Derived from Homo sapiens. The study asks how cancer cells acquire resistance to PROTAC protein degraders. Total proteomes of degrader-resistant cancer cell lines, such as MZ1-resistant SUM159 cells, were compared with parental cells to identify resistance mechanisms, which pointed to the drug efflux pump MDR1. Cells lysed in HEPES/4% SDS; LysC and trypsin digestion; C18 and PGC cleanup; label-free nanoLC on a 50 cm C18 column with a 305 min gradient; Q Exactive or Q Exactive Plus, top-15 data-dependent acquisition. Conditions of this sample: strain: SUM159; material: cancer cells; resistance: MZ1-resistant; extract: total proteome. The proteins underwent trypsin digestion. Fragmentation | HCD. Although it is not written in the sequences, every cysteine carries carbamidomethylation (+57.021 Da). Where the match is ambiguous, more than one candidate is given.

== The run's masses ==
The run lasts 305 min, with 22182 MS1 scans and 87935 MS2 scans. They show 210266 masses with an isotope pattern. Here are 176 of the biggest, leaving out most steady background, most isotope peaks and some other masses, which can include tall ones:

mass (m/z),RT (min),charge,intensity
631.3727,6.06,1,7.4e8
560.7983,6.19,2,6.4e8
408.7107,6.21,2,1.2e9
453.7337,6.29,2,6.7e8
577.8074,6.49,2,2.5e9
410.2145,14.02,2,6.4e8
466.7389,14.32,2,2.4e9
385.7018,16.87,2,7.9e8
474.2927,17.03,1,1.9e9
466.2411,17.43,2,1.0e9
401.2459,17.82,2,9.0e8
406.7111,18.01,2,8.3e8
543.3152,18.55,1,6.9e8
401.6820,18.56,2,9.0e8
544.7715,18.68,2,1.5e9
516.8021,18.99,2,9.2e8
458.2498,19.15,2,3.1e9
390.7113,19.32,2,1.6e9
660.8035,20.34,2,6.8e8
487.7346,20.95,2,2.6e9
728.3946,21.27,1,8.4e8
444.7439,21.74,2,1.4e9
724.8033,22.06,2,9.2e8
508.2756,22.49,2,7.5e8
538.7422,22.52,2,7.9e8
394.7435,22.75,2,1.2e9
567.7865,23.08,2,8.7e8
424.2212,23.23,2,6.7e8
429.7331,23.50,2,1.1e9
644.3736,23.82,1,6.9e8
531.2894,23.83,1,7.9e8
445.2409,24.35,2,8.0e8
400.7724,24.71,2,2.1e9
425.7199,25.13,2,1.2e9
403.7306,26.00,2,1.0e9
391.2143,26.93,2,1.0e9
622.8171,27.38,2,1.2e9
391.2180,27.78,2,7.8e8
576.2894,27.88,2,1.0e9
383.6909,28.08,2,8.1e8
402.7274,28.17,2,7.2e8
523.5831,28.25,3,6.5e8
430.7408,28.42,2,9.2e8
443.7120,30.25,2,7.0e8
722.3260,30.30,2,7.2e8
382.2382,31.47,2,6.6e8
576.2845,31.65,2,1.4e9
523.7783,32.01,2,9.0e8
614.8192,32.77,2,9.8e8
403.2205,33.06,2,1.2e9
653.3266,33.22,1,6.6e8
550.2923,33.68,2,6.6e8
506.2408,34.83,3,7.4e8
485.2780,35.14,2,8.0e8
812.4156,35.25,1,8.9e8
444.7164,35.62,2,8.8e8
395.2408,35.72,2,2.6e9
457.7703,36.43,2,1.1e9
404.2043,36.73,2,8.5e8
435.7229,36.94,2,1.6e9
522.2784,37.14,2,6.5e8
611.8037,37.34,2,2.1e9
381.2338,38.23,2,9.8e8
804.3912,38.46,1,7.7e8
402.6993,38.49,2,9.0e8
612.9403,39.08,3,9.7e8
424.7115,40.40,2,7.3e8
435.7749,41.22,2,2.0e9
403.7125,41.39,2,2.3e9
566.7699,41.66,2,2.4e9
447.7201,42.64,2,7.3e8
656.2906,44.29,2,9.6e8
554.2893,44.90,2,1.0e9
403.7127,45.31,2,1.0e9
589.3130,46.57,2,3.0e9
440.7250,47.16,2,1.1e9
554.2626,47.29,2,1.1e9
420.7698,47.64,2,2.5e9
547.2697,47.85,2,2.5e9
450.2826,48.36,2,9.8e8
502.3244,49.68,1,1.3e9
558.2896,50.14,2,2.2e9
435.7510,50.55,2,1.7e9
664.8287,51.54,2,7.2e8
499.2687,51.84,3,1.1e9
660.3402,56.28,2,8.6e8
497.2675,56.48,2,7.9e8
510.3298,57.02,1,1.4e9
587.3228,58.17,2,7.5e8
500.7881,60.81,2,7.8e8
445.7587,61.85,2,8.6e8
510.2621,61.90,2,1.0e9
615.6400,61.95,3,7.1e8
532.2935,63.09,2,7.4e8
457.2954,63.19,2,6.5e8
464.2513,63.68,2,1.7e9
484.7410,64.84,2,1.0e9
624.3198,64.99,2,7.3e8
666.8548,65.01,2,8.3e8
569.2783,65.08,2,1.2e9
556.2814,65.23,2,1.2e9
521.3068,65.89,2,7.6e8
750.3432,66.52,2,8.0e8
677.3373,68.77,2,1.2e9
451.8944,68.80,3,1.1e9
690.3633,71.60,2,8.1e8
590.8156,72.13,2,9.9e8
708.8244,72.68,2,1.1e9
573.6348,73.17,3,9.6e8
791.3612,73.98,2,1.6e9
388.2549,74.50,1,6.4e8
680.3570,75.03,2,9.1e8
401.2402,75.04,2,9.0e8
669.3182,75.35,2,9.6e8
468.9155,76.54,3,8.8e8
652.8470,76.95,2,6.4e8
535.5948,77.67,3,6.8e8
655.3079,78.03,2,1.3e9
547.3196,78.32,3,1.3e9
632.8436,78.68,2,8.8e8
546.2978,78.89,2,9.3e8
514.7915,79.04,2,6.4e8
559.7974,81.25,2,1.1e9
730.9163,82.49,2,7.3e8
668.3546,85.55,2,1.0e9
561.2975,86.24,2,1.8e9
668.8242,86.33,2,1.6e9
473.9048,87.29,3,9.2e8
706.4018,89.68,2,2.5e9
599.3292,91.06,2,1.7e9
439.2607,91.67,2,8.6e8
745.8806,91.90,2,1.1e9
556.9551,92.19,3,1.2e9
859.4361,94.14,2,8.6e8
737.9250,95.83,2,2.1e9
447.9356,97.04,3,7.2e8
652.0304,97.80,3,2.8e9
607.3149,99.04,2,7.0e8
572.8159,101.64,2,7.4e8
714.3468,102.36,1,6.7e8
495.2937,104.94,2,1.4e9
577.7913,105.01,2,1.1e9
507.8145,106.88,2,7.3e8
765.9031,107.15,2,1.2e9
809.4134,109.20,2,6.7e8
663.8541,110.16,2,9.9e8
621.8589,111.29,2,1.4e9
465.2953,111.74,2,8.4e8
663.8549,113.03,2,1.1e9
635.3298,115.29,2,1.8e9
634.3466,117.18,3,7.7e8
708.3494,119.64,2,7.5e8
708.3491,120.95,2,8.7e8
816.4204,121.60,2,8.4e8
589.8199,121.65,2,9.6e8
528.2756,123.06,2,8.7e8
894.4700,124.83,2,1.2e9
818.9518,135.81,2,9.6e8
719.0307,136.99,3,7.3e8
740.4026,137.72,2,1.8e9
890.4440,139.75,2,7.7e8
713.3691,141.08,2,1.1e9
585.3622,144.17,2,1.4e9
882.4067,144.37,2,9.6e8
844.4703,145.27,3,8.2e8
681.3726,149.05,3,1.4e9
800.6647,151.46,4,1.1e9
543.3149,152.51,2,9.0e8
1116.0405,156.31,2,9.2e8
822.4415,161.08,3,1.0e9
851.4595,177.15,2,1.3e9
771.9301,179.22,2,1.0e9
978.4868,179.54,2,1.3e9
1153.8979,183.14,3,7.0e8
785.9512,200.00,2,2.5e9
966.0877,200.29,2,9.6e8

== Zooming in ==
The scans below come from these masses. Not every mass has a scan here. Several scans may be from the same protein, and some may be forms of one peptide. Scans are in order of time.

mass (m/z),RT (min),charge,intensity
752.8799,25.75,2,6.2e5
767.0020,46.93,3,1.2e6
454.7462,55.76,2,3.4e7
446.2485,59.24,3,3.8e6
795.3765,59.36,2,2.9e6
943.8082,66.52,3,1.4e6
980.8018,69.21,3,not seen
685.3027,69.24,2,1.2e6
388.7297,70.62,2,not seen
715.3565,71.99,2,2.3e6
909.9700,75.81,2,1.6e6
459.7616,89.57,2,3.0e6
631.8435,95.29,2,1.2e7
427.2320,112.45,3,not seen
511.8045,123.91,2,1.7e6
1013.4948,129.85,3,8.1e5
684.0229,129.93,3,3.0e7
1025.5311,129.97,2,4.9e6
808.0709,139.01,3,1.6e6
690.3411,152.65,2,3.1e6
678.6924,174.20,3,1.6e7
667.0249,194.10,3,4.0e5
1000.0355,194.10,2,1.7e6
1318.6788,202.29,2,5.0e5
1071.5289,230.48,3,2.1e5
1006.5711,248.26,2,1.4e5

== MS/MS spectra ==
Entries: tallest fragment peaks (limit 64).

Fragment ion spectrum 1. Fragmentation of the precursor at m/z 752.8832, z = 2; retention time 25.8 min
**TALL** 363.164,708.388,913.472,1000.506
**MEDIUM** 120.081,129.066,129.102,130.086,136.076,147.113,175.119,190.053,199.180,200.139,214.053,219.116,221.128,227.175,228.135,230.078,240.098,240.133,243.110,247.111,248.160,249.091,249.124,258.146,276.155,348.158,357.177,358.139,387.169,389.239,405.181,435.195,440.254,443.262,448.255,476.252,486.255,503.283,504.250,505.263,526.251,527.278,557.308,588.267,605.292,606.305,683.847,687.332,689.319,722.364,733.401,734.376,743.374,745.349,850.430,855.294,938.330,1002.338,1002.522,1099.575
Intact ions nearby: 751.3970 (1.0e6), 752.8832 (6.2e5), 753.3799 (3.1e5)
Top candidate: GVTM(+15.99)VSPSTAGGPAQK via the M+1 peak
Posterior probability: 0.90
Alternatives: none in contention
Assignments:
y1: 147.113
y4: 443.262
y6: 557.308
y10: 913.472
y11: 1000.506
y12: 1099.575
b3: 258.146
b4: 405.181
b5: 504.250
y1-NH3: 130.086
b3-H2O: 240.133
b4-H2O: 387.169
b5-CH4SO: 440.254
a2: 129.102
a5: 476.252
precursor-H2O²⁺: 743.374
internal VTM(+15.99): 348.158
internal PSTA: 357.177

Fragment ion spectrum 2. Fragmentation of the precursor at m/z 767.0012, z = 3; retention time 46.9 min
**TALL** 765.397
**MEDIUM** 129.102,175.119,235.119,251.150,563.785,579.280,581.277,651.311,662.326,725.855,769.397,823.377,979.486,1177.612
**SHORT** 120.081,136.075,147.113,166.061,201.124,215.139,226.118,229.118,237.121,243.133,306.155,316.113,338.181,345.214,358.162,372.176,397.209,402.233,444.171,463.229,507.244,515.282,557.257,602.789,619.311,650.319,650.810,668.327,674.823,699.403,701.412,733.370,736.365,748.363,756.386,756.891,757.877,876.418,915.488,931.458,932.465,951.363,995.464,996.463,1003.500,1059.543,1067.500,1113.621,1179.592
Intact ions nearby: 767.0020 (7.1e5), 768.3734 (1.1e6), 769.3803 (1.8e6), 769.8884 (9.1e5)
Top candidate: M(+15.99)SEHYWTPQSNVSNETSTGK
Posterior probability: 0.60
Alternatives: none in contention
Assignments:
y1: 147.113
y8: 823.377
y13²⁺: 674.823
b7: 951.363
y1-H2O: 129.102
immonium Y: 136.075

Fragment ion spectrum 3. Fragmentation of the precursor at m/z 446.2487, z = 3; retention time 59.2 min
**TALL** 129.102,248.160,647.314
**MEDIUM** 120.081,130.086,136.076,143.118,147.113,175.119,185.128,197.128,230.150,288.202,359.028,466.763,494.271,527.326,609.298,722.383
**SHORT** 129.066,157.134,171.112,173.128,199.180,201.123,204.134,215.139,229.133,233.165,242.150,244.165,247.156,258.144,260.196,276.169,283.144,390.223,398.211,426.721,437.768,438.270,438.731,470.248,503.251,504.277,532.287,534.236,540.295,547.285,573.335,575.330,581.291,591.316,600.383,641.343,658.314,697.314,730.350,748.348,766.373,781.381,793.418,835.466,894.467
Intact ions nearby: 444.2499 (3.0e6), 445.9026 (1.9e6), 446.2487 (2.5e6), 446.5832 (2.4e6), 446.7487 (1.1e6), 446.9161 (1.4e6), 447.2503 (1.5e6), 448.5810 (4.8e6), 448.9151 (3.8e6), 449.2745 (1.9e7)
Top candidate: SGIFPSNYVKPK
Posterior probability: 0.90
Alternatives: none in contention
Assignments:
y1: 147.113
y2: 244.165
y7: 835.466
y8²⁺: 466.763
y9²⁺: 540.295
b3: 258.144
b10²⁺: 547.285
y1-H2O: 129.102
y1-NH3: 130.086
a3: 230.150
immonium F: 120.081
immonium Y: 136.076

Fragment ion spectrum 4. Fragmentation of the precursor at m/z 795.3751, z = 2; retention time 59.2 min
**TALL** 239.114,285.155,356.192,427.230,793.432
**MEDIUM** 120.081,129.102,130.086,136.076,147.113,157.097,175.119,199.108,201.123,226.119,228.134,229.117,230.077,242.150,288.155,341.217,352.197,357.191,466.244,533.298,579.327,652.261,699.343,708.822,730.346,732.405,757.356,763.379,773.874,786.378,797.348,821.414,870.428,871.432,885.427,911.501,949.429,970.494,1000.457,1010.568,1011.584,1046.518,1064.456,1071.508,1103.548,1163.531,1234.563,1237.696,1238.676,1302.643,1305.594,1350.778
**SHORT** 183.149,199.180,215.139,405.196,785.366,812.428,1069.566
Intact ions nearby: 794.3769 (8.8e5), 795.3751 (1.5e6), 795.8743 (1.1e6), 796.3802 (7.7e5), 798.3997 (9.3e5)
Top candidate: (+43.01)-LQAAVDGPM(+15.99)DKKEE
Posterior probability: 0.90
Alternatives: none in contention
Assignments:
y3: 405.196
y4: 533.298
y8: 949.429
y9: 1064.456
y10: 1163.531
y11: 1234.563
y12: 1305.594
b1: 157.097
b2: 285.155
b3: 356.192
b4: 427.230
y8-CH4SO: 885.427
y9-CH4SO: 1000.457
y13-NH3²⁺: 708.822
a1: 129.102
precursor-CH4SO²⁺: 763.379
precursor-H2O²⁺: 786.378
internal AAV: 242.150

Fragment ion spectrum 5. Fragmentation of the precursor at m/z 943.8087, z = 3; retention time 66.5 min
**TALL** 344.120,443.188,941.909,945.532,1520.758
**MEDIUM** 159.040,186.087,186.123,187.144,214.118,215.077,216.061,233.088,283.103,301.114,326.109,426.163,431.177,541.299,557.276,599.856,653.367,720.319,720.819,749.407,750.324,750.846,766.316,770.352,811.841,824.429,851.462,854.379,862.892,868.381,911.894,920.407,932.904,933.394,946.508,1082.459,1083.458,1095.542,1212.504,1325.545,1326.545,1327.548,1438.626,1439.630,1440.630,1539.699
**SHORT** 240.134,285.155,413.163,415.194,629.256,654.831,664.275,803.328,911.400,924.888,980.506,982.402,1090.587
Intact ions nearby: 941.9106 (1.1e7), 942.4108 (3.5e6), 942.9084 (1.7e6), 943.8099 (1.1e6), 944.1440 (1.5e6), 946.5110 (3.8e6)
Top candidate: no confident match

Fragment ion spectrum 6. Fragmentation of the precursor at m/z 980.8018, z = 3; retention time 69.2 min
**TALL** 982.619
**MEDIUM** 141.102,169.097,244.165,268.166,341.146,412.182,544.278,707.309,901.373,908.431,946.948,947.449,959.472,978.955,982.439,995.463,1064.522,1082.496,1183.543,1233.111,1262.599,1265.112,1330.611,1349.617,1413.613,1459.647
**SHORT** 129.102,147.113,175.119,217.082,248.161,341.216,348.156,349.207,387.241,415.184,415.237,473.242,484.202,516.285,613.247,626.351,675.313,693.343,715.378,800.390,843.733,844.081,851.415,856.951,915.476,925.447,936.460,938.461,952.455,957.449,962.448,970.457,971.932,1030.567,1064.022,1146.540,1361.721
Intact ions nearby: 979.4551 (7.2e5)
Top candidate: APQDPASM(+15.99)PCTRPPSAPHYLTAVGM(+15.99)GAK
Posterior probability: 0.60
Alternatives: none in contention
Assignments:
y1: 147.113
y20²⁺: 1064.022
y24²⁺: 1265.112
b2: 169.097
b4: 412.182
b21²⁺: 1146.540
y1-H2O: 129.102
y24-CH4SO²⁺: 1233.111
a2: 141.102
y20²⁺ M+1: 1064.522

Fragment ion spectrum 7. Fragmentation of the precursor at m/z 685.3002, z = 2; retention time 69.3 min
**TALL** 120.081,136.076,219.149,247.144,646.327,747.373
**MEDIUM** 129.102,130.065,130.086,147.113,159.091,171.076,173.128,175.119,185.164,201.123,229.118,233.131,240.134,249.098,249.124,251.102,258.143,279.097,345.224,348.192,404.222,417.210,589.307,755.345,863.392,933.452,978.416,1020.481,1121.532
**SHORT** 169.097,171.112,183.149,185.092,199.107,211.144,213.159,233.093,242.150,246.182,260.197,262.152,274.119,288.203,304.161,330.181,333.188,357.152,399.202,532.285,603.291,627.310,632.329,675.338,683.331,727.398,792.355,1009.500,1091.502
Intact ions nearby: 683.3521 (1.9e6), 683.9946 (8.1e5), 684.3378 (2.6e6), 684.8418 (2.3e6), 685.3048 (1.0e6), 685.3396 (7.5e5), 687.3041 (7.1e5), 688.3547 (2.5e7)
Top candidate: YDLDACDIQEK
Posterior probability: 0.99
Alternatives: none in contention
Assignments:
y1: 147.113
y5: 632.329
y6: 792.355
y7: 863.392
y8: 978.416
y9: 1091.502
b2: 279.097
y1-H2O: 129.102
y1-NH3: 130.086
y2-H2O: 258.143
a2: 251.102
immonium Y: 136.076

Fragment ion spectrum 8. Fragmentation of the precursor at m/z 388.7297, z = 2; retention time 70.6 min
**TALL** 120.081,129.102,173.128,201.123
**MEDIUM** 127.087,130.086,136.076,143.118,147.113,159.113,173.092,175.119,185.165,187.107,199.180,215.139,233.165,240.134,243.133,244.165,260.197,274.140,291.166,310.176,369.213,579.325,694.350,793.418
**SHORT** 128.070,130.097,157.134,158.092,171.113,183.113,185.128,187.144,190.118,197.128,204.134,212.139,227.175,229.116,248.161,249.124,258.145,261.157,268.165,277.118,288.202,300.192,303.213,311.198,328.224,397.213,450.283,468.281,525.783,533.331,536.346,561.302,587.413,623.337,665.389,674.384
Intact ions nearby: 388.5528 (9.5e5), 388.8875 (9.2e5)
Top candidate: unidentified

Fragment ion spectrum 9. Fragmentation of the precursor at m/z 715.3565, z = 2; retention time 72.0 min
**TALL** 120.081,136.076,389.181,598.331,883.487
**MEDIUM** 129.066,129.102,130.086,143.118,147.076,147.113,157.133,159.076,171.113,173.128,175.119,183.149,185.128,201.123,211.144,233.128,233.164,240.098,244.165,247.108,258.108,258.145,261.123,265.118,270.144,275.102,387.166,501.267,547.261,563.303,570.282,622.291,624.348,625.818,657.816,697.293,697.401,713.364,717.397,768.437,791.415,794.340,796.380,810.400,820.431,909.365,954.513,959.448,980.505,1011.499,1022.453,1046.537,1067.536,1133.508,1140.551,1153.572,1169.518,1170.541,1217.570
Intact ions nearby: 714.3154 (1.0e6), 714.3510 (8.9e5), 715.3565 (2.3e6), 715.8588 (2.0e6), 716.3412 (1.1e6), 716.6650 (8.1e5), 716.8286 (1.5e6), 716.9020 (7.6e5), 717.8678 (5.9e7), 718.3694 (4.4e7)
Top candidate: TGTSEWAVPQPTR
Posterior probability: 0.90
Alternatives: none in contention
Assignments:
y1: 175.119
y5: 598.331
y6: 697.401
y7: 768.437
y8: 954.513
b2: 159.076
y10-NH3: 1153.572

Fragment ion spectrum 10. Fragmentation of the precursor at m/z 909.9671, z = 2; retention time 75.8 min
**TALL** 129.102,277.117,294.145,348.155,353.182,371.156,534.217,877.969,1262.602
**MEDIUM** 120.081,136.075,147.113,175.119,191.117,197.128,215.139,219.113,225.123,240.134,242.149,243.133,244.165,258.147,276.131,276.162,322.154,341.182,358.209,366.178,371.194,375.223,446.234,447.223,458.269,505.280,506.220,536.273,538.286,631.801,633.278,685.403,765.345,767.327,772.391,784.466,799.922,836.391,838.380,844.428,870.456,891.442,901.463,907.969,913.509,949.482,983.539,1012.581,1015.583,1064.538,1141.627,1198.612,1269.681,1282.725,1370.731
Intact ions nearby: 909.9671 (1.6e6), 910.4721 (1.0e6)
Top candidate: KLQEEELLATQVDM(+15.99)R
Posterior probability: 0.90
Alternatives: none in contention
Assignments:
y1: 175.119
y2: 322.154
y7: 836.391
y8: 949.482
b7: 870.456
b8: 983.539
y7-CH4SO: 772.391
precursor-CH4SO²⁺: 877.969
Likely co-fragmented peptide: FAEVTQEVEVARPVDK, 2+, precursor 908.98. Ions: y1 147.113, b2 219.113, b3 348.155, b4 447.223, y6 685.403, y7 784.466, y8 913.509, y9 1012.581, y10 1141.627, y11 1269.681, y12 1370.731

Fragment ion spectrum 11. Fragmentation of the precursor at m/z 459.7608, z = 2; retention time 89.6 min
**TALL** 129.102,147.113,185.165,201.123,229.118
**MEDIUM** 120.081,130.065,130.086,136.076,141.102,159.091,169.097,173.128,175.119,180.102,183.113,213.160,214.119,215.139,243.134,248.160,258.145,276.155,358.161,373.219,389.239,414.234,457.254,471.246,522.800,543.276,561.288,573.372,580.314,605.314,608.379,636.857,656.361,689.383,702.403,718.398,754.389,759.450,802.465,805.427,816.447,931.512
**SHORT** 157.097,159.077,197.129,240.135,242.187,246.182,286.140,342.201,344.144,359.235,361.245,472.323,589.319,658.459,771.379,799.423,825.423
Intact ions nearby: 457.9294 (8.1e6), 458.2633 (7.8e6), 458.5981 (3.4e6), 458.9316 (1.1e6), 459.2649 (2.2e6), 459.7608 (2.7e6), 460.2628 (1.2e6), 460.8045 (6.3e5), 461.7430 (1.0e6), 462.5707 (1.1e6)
Top candidate: LSLDELTK
Posterior probability: 0.99
Alternatives: none in contention
Assignments:
y1: 147.113
y2: 248.160
y3: 361.245
y5: 605.314
y6: 718.398
y7: 805.427
b2: 201.123
y1-H2O: 129.102
y1-NH3: 130.086
b2-H2O: 183.113
a2: 173.128
internal LDE: 358.161
internal LDEL: 471.246

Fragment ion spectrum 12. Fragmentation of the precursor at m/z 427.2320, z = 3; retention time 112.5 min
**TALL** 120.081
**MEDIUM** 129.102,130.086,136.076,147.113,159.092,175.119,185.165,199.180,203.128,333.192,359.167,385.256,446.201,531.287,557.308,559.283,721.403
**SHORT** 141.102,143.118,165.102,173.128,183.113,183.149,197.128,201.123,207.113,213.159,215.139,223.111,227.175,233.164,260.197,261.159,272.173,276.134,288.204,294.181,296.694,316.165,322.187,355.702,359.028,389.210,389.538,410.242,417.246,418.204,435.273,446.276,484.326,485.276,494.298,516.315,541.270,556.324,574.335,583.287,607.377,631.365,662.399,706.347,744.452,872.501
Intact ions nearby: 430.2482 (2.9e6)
Top candidate: RSDSLFQLWK
Posterior probability: 0.99
Alternatives: none in contention
Assignments:
y1: 147.113
y2: 333.192
y3: 446.276
y4: 574.335
y5: 721.403
b3: 359.167
b4: 446.201
b5: 559.283
b6: 706.347
y1-H2O: 129.102
y1-NH3: 130.086
y2-NH3: 316.165
y4-H2O: 556.324
y4-NH3: 557.308
b5-H2O: 541.270
a4: 418.204
a5: 531.287
internal SL-CO: 173.128
internal SL-H2O: 183.113
internal SL: 201.123
internal LF-CO: 233.164
internal LF: 261.159
internal FQ: 276.134
immonium F: 120.081
immonium W: 159.092

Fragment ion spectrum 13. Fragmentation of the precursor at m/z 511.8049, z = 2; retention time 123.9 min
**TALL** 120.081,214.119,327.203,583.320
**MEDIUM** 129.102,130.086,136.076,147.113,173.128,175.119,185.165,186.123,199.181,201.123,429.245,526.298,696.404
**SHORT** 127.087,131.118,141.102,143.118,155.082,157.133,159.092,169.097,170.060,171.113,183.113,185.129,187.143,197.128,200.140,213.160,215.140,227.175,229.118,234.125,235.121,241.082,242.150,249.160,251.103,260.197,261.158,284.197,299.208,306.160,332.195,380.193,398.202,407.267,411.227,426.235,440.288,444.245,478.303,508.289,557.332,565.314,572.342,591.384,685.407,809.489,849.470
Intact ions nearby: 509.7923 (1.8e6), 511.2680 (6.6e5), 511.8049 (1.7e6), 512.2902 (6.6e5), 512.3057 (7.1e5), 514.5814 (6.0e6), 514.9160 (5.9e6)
Top candidate: (+43.01)-AVLLGPPGAGK
Posterior probability: 0.90
Alternatives: none in contention
Assignments:
y1: 147.113
y4: 332.195
y5: 429.245
y6: 526.298
y7: 583.320
y8: 696.404
y9: 809.489
b2: 214.119
b3: 327.203
b4: 440.288
y1-H2O: 129.102
y1-NH3: 130.086
a2: 186.123
a3: 299.208
internal GP-CO: 127.087
internal LG-CO: 143.118
internal GP: 155.082
internal LG: 171.113
internal VL-CO: 185.165
internal LL-CO: 199.181
internal VL: 213.160
internal LL: 227.175
internal LLG: 284.197
internal PPGAG: 380.193

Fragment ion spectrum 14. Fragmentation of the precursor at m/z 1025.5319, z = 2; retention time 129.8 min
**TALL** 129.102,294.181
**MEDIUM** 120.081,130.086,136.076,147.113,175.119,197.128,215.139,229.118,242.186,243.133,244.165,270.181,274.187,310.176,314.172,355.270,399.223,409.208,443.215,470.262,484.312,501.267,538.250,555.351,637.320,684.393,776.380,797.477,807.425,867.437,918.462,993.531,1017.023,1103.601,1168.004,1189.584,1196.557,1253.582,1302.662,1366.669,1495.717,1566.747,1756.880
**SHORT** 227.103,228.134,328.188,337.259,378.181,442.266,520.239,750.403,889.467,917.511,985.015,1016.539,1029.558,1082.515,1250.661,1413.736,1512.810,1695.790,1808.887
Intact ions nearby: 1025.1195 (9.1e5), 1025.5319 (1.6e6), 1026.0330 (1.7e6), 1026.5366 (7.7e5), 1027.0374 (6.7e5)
Top candidate: LKLEAELGNM(+15.99)QGLVEDFK
Posterior probability: 0.99
Alternatives: none in contention
Assignments:
y1: 147.113
y2: 294.181
y3: 409.208
y4: 538.250
y5: 637.320
y6: 750.403
y7: 807.425
y9: 1082.515
y10: 1196.557
y11: 1253.582
y12: 1366.669
y13: 1495.717
y14: 1566.747
y15: 1695.790
y16: 1808.887
b2: 242.186
b3: 355.270
b4: 484.312
b5: 555.351
b6: 684.393
b7: 797.477
b13: 1413.736
b14: 1512.810
b16: 1756.880
y1-H2O: 129.102
y1-NH3: 130.086
y4-H2O: 520.239
y8-NH3: 918.462
y11-CH4SO: 1189.584
y12-CH4SO: 1302.662
b3-H2O: 337.259
precursor-CH4SO²⁺: 993.531
precursor-NH3²⁺: 1017.023
internal LE-CO: 215.139
internal VE: 229.118
internal LE: 243.133
internal GLV: 270.181
internal LEA: 314.172
internal GLVE: 399.223
internal KLEA: 442.266
internal LEAE: 443.215
immonium F: 120.081

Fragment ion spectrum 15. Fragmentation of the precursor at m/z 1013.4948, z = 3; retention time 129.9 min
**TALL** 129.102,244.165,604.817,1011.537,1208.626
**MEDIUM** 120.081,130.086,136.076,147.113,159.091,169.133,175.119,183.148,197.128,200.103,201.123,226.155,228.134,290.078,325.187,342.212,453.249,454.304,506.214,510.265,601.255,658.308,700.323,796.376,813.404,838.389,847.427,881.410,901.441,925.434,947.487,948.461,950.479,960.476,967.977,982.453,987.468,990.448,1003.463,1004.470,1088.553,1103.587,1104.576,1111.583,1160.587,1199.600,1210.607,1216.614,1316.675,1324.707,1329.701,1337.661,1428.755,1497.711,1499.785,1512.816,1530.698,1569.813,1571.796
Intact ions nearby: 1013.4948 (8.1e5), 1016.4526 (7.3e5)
Top candidate: FEKPENEIEAQLICEPPINGSSTPNPK
Posterior probability: 0.90
Alternatives: none in contention
Assignments:
y1: 147.113
y2: 244.165
y4²⁺: 228.134
y9: 901.441
y11: 1111.583
y12: 1208.626
y12²⁺: 604.817
y13: 1337.661
y14: 1497.711
b8: 987.468
b11²⁺: 658.308
y1-H2O: 129.102
y1-NH3: 130.086
y2-H2O: 226.155
b17-NH3²⁺: 1004.470
internal PIN: 325.187
immonium F: 120.081

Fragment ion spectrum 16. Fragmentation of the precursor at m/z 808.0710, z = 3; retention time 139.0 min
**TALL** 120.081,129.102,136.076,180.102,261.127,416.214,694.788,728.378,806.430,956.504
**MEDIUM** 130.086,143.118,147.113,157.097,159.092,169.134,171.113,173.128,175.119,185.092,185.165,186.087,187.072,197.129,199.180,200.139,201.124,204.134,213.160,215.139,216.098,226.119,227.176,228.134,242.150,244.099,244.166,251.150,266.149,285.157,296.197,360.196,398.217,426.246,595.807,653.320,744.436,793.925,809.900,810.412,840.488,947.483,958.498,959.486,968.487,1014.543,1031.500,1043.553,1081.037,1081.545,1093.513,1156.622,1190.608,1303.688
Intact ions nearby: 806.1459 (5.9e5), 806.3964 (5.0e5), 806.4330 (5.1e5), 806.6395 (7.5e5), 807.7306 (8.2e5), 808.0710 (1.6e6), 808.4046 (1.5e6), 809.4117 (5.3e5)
Top candidate: IM(+15.99)VGSTDDPSVFSLPDSKLPGDK via the M+1 peak
Posterior probability: 0.90
Alternatives: none in contention
Assignments:
y1: 147.113
y4: 416.214
y9: 956.504
y11: 1156.622
y12: 1303.688
y15²⁺: 793.925
y20²⁺: 1031.500
y21²⁺: 1081.037
b2: 261.127
b3: 360.196
y1-H2O: 129.102
y1-NH3: 130.086
b2-CH4SO: 197.129
b3-CH4SO: 296.197
immonium F: 120.081
y21²⁺ M+1: 1081.545

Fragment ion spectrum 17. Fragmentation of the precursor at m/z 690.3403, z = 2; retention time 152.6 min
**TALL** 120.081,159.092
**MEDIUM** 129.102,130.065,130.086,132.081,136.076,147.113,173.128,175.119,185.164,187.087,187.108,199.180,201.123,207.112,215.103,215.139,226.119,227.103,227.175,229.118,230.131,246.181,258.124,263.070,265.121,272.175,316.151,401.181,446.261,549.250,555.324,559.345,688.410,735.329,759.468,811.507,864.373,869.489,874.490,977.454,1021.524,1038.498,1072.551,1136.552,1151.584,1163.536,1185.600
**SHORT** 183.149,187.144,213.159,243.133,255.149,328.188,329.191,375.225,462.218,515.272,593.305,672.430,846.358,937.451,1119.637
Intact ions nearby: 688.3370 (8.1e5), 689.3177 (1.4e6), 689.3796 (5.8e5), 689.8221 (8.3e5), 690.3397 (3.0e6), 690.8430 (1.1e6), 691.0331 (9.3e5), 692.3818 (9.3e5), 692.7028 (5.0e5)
Top candidate: (+43.01)-SLDM(+15.99)DSIIAEVK
Posterior probability: 0.80
Alternatives: none in contention
Assignments:
y1: 147.113
y2: 246.181
y3: 375.225
y4: 446.261
y5: 559.345
y6: 672.430
y7: 759.468
y8: 874.490
y9: 1021.524
y10: 1136.552
y1-H2O: 129.102
y1-NH3: 130.086
y10-CH4SO: 1072.551
b2-H2O: 226.119

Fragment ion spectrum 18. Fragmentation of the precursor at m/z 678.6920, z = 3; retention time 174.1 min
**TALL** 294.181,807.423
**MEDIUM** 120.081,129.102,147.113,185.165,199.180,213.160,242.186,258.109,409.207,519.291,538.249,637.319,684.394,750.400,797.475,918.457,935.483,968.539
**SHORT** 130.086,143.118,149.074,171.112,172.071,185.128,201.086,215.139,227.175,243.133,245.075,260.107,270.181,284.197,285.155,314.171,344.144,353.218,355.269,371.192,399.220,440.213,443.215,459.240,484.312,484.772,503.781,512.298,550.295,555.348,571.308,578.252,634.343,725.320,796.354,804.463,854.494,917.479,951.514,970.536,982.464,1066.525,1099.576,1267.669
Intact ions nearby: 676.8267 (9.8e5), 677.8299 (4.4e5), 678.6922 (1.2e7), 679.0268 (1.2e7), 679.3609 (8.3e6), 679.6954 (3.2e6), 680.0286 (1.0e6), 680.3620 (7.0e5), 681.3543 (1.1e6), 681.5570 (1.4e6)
Compared with scan 14, this peptide measures about 16.00 Da lighter. Recurring here: scan 14's b7, y1, y2, y3, y4, y5, y6 and y7. Shifted by that mass: scan 14's y9 to 1066.525.
Top candidate: LKLEAELGNMQGLVEDFK
Posterior probability: 0.99
Alternatives: none in contention
Assignments:
y1: 147.113
y2: 294.181
y3: 409.207
y4: 538.249
y5: 637.319
y6: 750.400
y7: 807.423
y8: 935.483
y9: 1066.525
b2: 242.186
b3: 355.269
b4: 484.312
b5: 555.348
b6: 684.394
b7: 797.475
b8: 854.494
b9: 968.539
b9²⁺: 484.772
b10: 1099.576
b10²⁺: 550.295
y1-H2O: 129.102
y1-NH3: 130.086
y8-H2O: 917.479
y8-NH3: 918.457
y8-H2O²⁺: 459.240
b9-NH3: 951.514
internal LG-CO: 143.118
internal LG: 171.112
internal GN: 172.071
internal LV-CO: 185.165
internal EA: 201.086
internal LV: 213.160
internal LE-CO: 215.139
internal LE: 243.133
internal ED: 245.075
internal MQ: 260.107
internal GLV: 270.181
internal LGN: 285.155
internal LEA: 314.171
internal VED: 344.144
internal AELG: 371.192
internal GLVE: 399.220
internal LEAE: 443.215
immonium F: 120.081

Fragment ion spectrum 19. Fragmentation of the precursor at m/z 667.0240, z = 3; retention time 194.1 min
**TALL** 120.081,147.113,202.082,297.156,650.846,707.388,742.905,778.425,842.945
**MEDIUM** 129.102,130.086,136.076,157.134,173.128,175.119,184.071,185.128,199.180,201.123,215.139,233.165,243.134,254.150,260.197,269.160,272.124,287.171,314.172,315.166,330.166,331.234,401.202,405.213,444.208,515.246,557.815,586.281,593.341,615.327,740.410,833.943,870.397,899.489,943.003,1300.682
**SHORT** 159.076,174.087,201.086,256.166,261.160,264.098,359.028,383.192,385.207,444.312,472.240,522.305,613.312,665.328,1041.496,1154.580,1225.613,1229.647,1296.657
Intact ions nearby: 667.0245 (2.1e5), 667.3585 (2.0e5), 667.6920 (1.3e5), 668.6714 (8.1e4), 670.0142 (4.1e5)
Top candidate: (+43.01)-ASLEAAIADAEQRGELAIK
Posterior probability: 0.90
Alternatives: none in contention
Assignments:
y1: 147.113
y2: 260.197
y3: 331.234
y10²⁺: 557.815
y11: 1229.647
y11²⁺: 615.327
y12: 1300.682
y12²⁺: 650.846
y13²⁺: 707.388
y14²⁺: 742.905
y15²⁺: 778.425
y16²⁺: 842.945
y17²⁺: 899.489
y18²⁺: 943.003
b2: 202.082
b3: 315.166
b4: 444.208
b5: 515.246
b6: 586.281
y1-H2O: 129.102
y1-NH3: 130.086
y16-H2O²⁺: 833.943
b2-H2O: 184.071
b3-H2O: 297.156
a2: 174.087
a3: 287.171
internal AI-CO: 157.134
internal SL-CO: 173.128
internal AI: 185.128
internal EA: 201.086
internal SL: 201.123
internal LE-CO: 215.139
internal LE: 243.134
internal AAI: 256.166
internal EAA: 272.124
internal LEA: 314.172
internal SLE: 330.166
internal LEAA: 385.207
internal SLEA: 401.202

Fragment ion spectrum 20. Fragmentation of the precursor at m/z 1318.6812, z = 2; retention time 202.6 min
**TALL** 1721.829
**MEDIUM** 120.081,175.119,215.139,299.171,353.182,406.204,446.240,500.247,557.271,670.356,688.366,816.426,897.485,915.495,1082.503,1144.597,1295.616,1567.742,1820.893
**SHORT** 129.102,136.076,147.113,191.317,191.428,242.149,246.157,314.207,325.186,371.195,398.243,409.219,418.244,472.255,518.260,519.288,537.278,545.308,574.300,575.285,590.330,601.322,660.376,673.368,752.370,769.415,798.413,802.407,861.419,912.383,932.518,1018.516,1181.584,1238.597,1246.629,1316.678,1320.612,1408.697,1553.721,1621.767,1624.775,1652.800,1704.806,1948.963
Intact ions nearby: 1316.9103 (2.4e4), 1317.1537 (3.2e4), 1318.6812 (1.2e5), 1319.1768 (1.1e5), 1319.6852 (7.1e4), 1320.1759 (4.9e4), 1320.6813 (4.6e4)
Top candidate: TLVADTPLTAVDFM(+15.99)PDGATLAIGSSR via the M+1 peak
Posterior probability: 0.90
Alternatives: none in contention
Assignments:
y1: 175.119
y4: 406.204
y5: 519.288
y6: 590.330
y10: 932.518
y12: 1144.597
y15: 1553.721
y16: 1652.800
b2: 215.139
b3: 314.207
b6: 601.322
y10-NH3: 915.495
internal AIG: 242.149
immonium F: 120.081

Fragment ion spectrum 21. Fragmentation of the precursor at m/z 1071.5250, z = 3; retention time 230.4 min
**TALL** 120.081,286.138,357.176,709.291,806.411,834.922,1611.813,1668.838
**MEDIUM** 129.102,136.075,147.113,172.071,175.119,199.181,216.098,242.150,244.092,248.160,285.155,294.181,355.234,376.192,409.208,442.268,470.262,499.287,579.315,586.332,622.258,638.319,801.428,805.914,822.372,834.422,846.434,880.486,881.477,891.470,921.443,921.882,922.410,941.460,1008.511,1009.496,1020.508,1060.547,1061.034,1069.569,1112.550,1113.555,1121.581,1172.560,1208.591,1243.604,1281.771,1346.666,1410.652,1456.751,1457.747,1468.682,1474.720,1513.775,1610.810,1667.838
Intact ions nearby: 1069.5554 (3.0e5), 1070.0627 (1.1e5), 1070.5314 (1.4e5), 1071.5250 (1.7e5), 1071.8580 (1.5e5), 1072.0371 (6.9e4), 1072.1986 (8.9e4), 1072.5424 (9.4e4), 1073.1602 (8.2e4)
Top candidate: (+43.01)-QLYEEEIRELQSQISDTSVVLSMDNSR
Posterior probability: 0.80
Alternatives: none in contention
Assignments:
y1: 175.119
y3: 376.192
y5: 622.258
y6: 709.291
y7: 822.372
y8: 921.443
y9: 1020.508
y11: 1208.591
y13: 1410.652
b1: 172.071
b2: 285.155
b10: 1346.666
b11: 1474.720
b21-H2O²⁺: 1243.604
immonium Y: 136.075

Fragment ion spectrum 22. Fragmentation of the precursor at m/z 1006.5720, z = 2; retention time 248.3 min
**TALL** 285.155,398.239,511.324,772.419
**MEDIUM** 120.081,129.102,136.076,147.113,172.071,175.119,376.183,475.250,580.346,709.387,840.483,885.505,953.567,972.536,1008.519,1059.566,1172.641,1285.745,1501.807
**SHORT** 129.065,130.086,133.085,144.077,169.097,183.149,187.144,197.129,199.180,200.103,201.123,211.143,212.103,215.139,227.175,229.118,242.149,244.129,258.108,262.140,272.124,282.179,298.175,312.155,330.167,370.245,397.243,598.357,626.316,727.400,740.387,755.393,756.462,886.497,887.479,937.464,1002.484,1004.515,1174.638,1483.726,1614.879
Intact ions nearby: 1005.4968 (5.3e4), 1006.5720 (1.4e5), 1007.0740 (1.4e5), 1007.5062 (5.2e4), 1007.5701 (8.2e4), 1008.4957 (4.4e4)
Top candidate: (+43.01)-QIIISEIISSLPSIVNDK
Posterior probability: 0.90
Alternatives: none in contention
Assignments:
y1: 147.113
y2: 262.140
y3: 376.183
y4: 475.250
y7: 772.419
y8: 885.505
y9: 972.536
y10: 1059.566
y11: 1172.641
y12: 1285.745
y14: 1501.807
y15: 1614.879
b1: 172.071
b2: 285.155
b3: 398.239
b4: 511.324
b5: 598.357
b6: 727.400
b7: 840.483
b8: 953.567
y1-H2O: 129.102
y1-NH3: 130.086
y2-H2O: 244.129
y7-NH3: 755.393
b5-H2O: 580.346
b6-H2O: 709.387
a1: 144.077
a3: 370.245
internal LP-CO: 183.149
internal II-CO: 199.180
internal IS: 201.123
internal LP: 211.143
internal II: 227.175
internal SLP: 298.175
internal ISE-H2O: 312.155
internal ISE: 330.167
internal PSIV: 397.243
internal PSIVND: 626.316

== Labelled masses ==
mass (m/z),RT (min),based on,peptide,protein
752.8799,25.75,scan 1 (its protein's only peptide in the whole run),GVTM(+15.99)VSPSTAGGPAQK via the M+1 peak,SH3RF1 (rests on one peptide)
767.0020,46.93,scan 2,M(+15.99)SEHYWTPQSNVSNETSTGK (uncertain),"USP24, if the peptide is right"
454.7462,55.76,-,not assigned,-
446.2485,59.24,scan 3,SGIFPSNYVKPK,ITSN2
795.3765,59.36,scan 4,(+43.01)-LQAAVDGPM(+15.99)DKKEE,BCAP31
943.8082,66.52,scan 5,not assigned,-
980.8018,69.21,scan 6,APQDPASM(+15.99)PCTRPPSAPHYLTAVGM(+15.99)GAK (uncertain),"EPHA2, if the peptide is right"
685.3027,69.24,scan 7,YDLDACDIQEK,GAK
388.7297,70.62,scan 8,not assigned,-
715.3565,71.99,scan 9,TGTSEWAVPQPTR,ITSN2
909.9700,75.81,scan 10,KLQEEELLATQVDM(+15.99)R,CCDC50
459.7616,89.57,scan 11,LSLDELTK,USP24
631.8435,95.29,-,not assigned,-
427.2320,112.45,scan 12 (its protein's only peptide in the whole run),RSDSLFQLWK,PHLDA2 (rests on one peptide)
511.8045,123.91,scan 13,(+43.01)-AVLLGPPGAGK,AK2
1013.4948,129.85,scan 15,FEKPENEIEAQLICEPPINGSSTPNPK,NEDD1
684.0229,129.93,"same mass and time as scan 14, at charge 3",LKLEAELGNM(+15.99)QGLVEDFK,KRT8 (or a close relative)
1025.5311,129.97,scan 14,LKLEAELGNM(+15.99)QGLVEDFK,KRT8 (or a close relative)
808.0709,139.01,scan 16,IM(+15.99)VGSTDDPSVFSLPDSKLPGDK via the M+1 peak,PRKAB2
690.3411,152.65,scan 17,(+43.01)-SLDM(+15.99)DSIIAEVK (uncertain),"KRT8 (or a close relative), if the peptide is right"
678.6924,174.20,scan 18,LKLEAELGNMQGLVEDFK,KRT8 (or a close relative)
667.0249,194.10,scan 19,(+43.01)-ASLEAAIADAEQRGELAIK,KRT8 (or a close relative)
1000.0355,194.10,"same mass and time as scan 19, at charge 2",(+43.01)-ASLEAAIADAEQRGELAIK,KRT8 (or a close relative)
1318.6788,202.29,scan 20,TLVADTPLTAVDFM(+15.99)PDGATLAIGSSR via the M+1 peak,NEDD1
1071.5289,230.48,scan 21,(+43.01)-QLYEEEIRELQSQISDTSVVLSMDNSR (uncertain),"KRT8 (or a close relative), if the peptide is right"
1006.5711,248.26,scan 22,(+43.01)-QIIISEIISSLPSIVNDK,PUM3

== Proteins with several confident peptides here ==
- Scans 3 and 9: 2 peptides of Intersectin-2 (ITSN2, Q9NZM3). These scans cover residues 233-245 and 1026-1037 of its 1697 residues.
- Scans 14, 18 and 19: 2 peptides of Keratin, type II cytoskeletal 8 (KRT8, P05787). These scans cover residues 159-176 and 329-347 of its 483 residues. Scans 17 and 21 may belong here too.
- Scans 15 and 20: 2 peptides of Protein NEDD1 (NEDD1, Q8NHV4). These scans cover residues 244-269 and 528-554 of its 660 residues.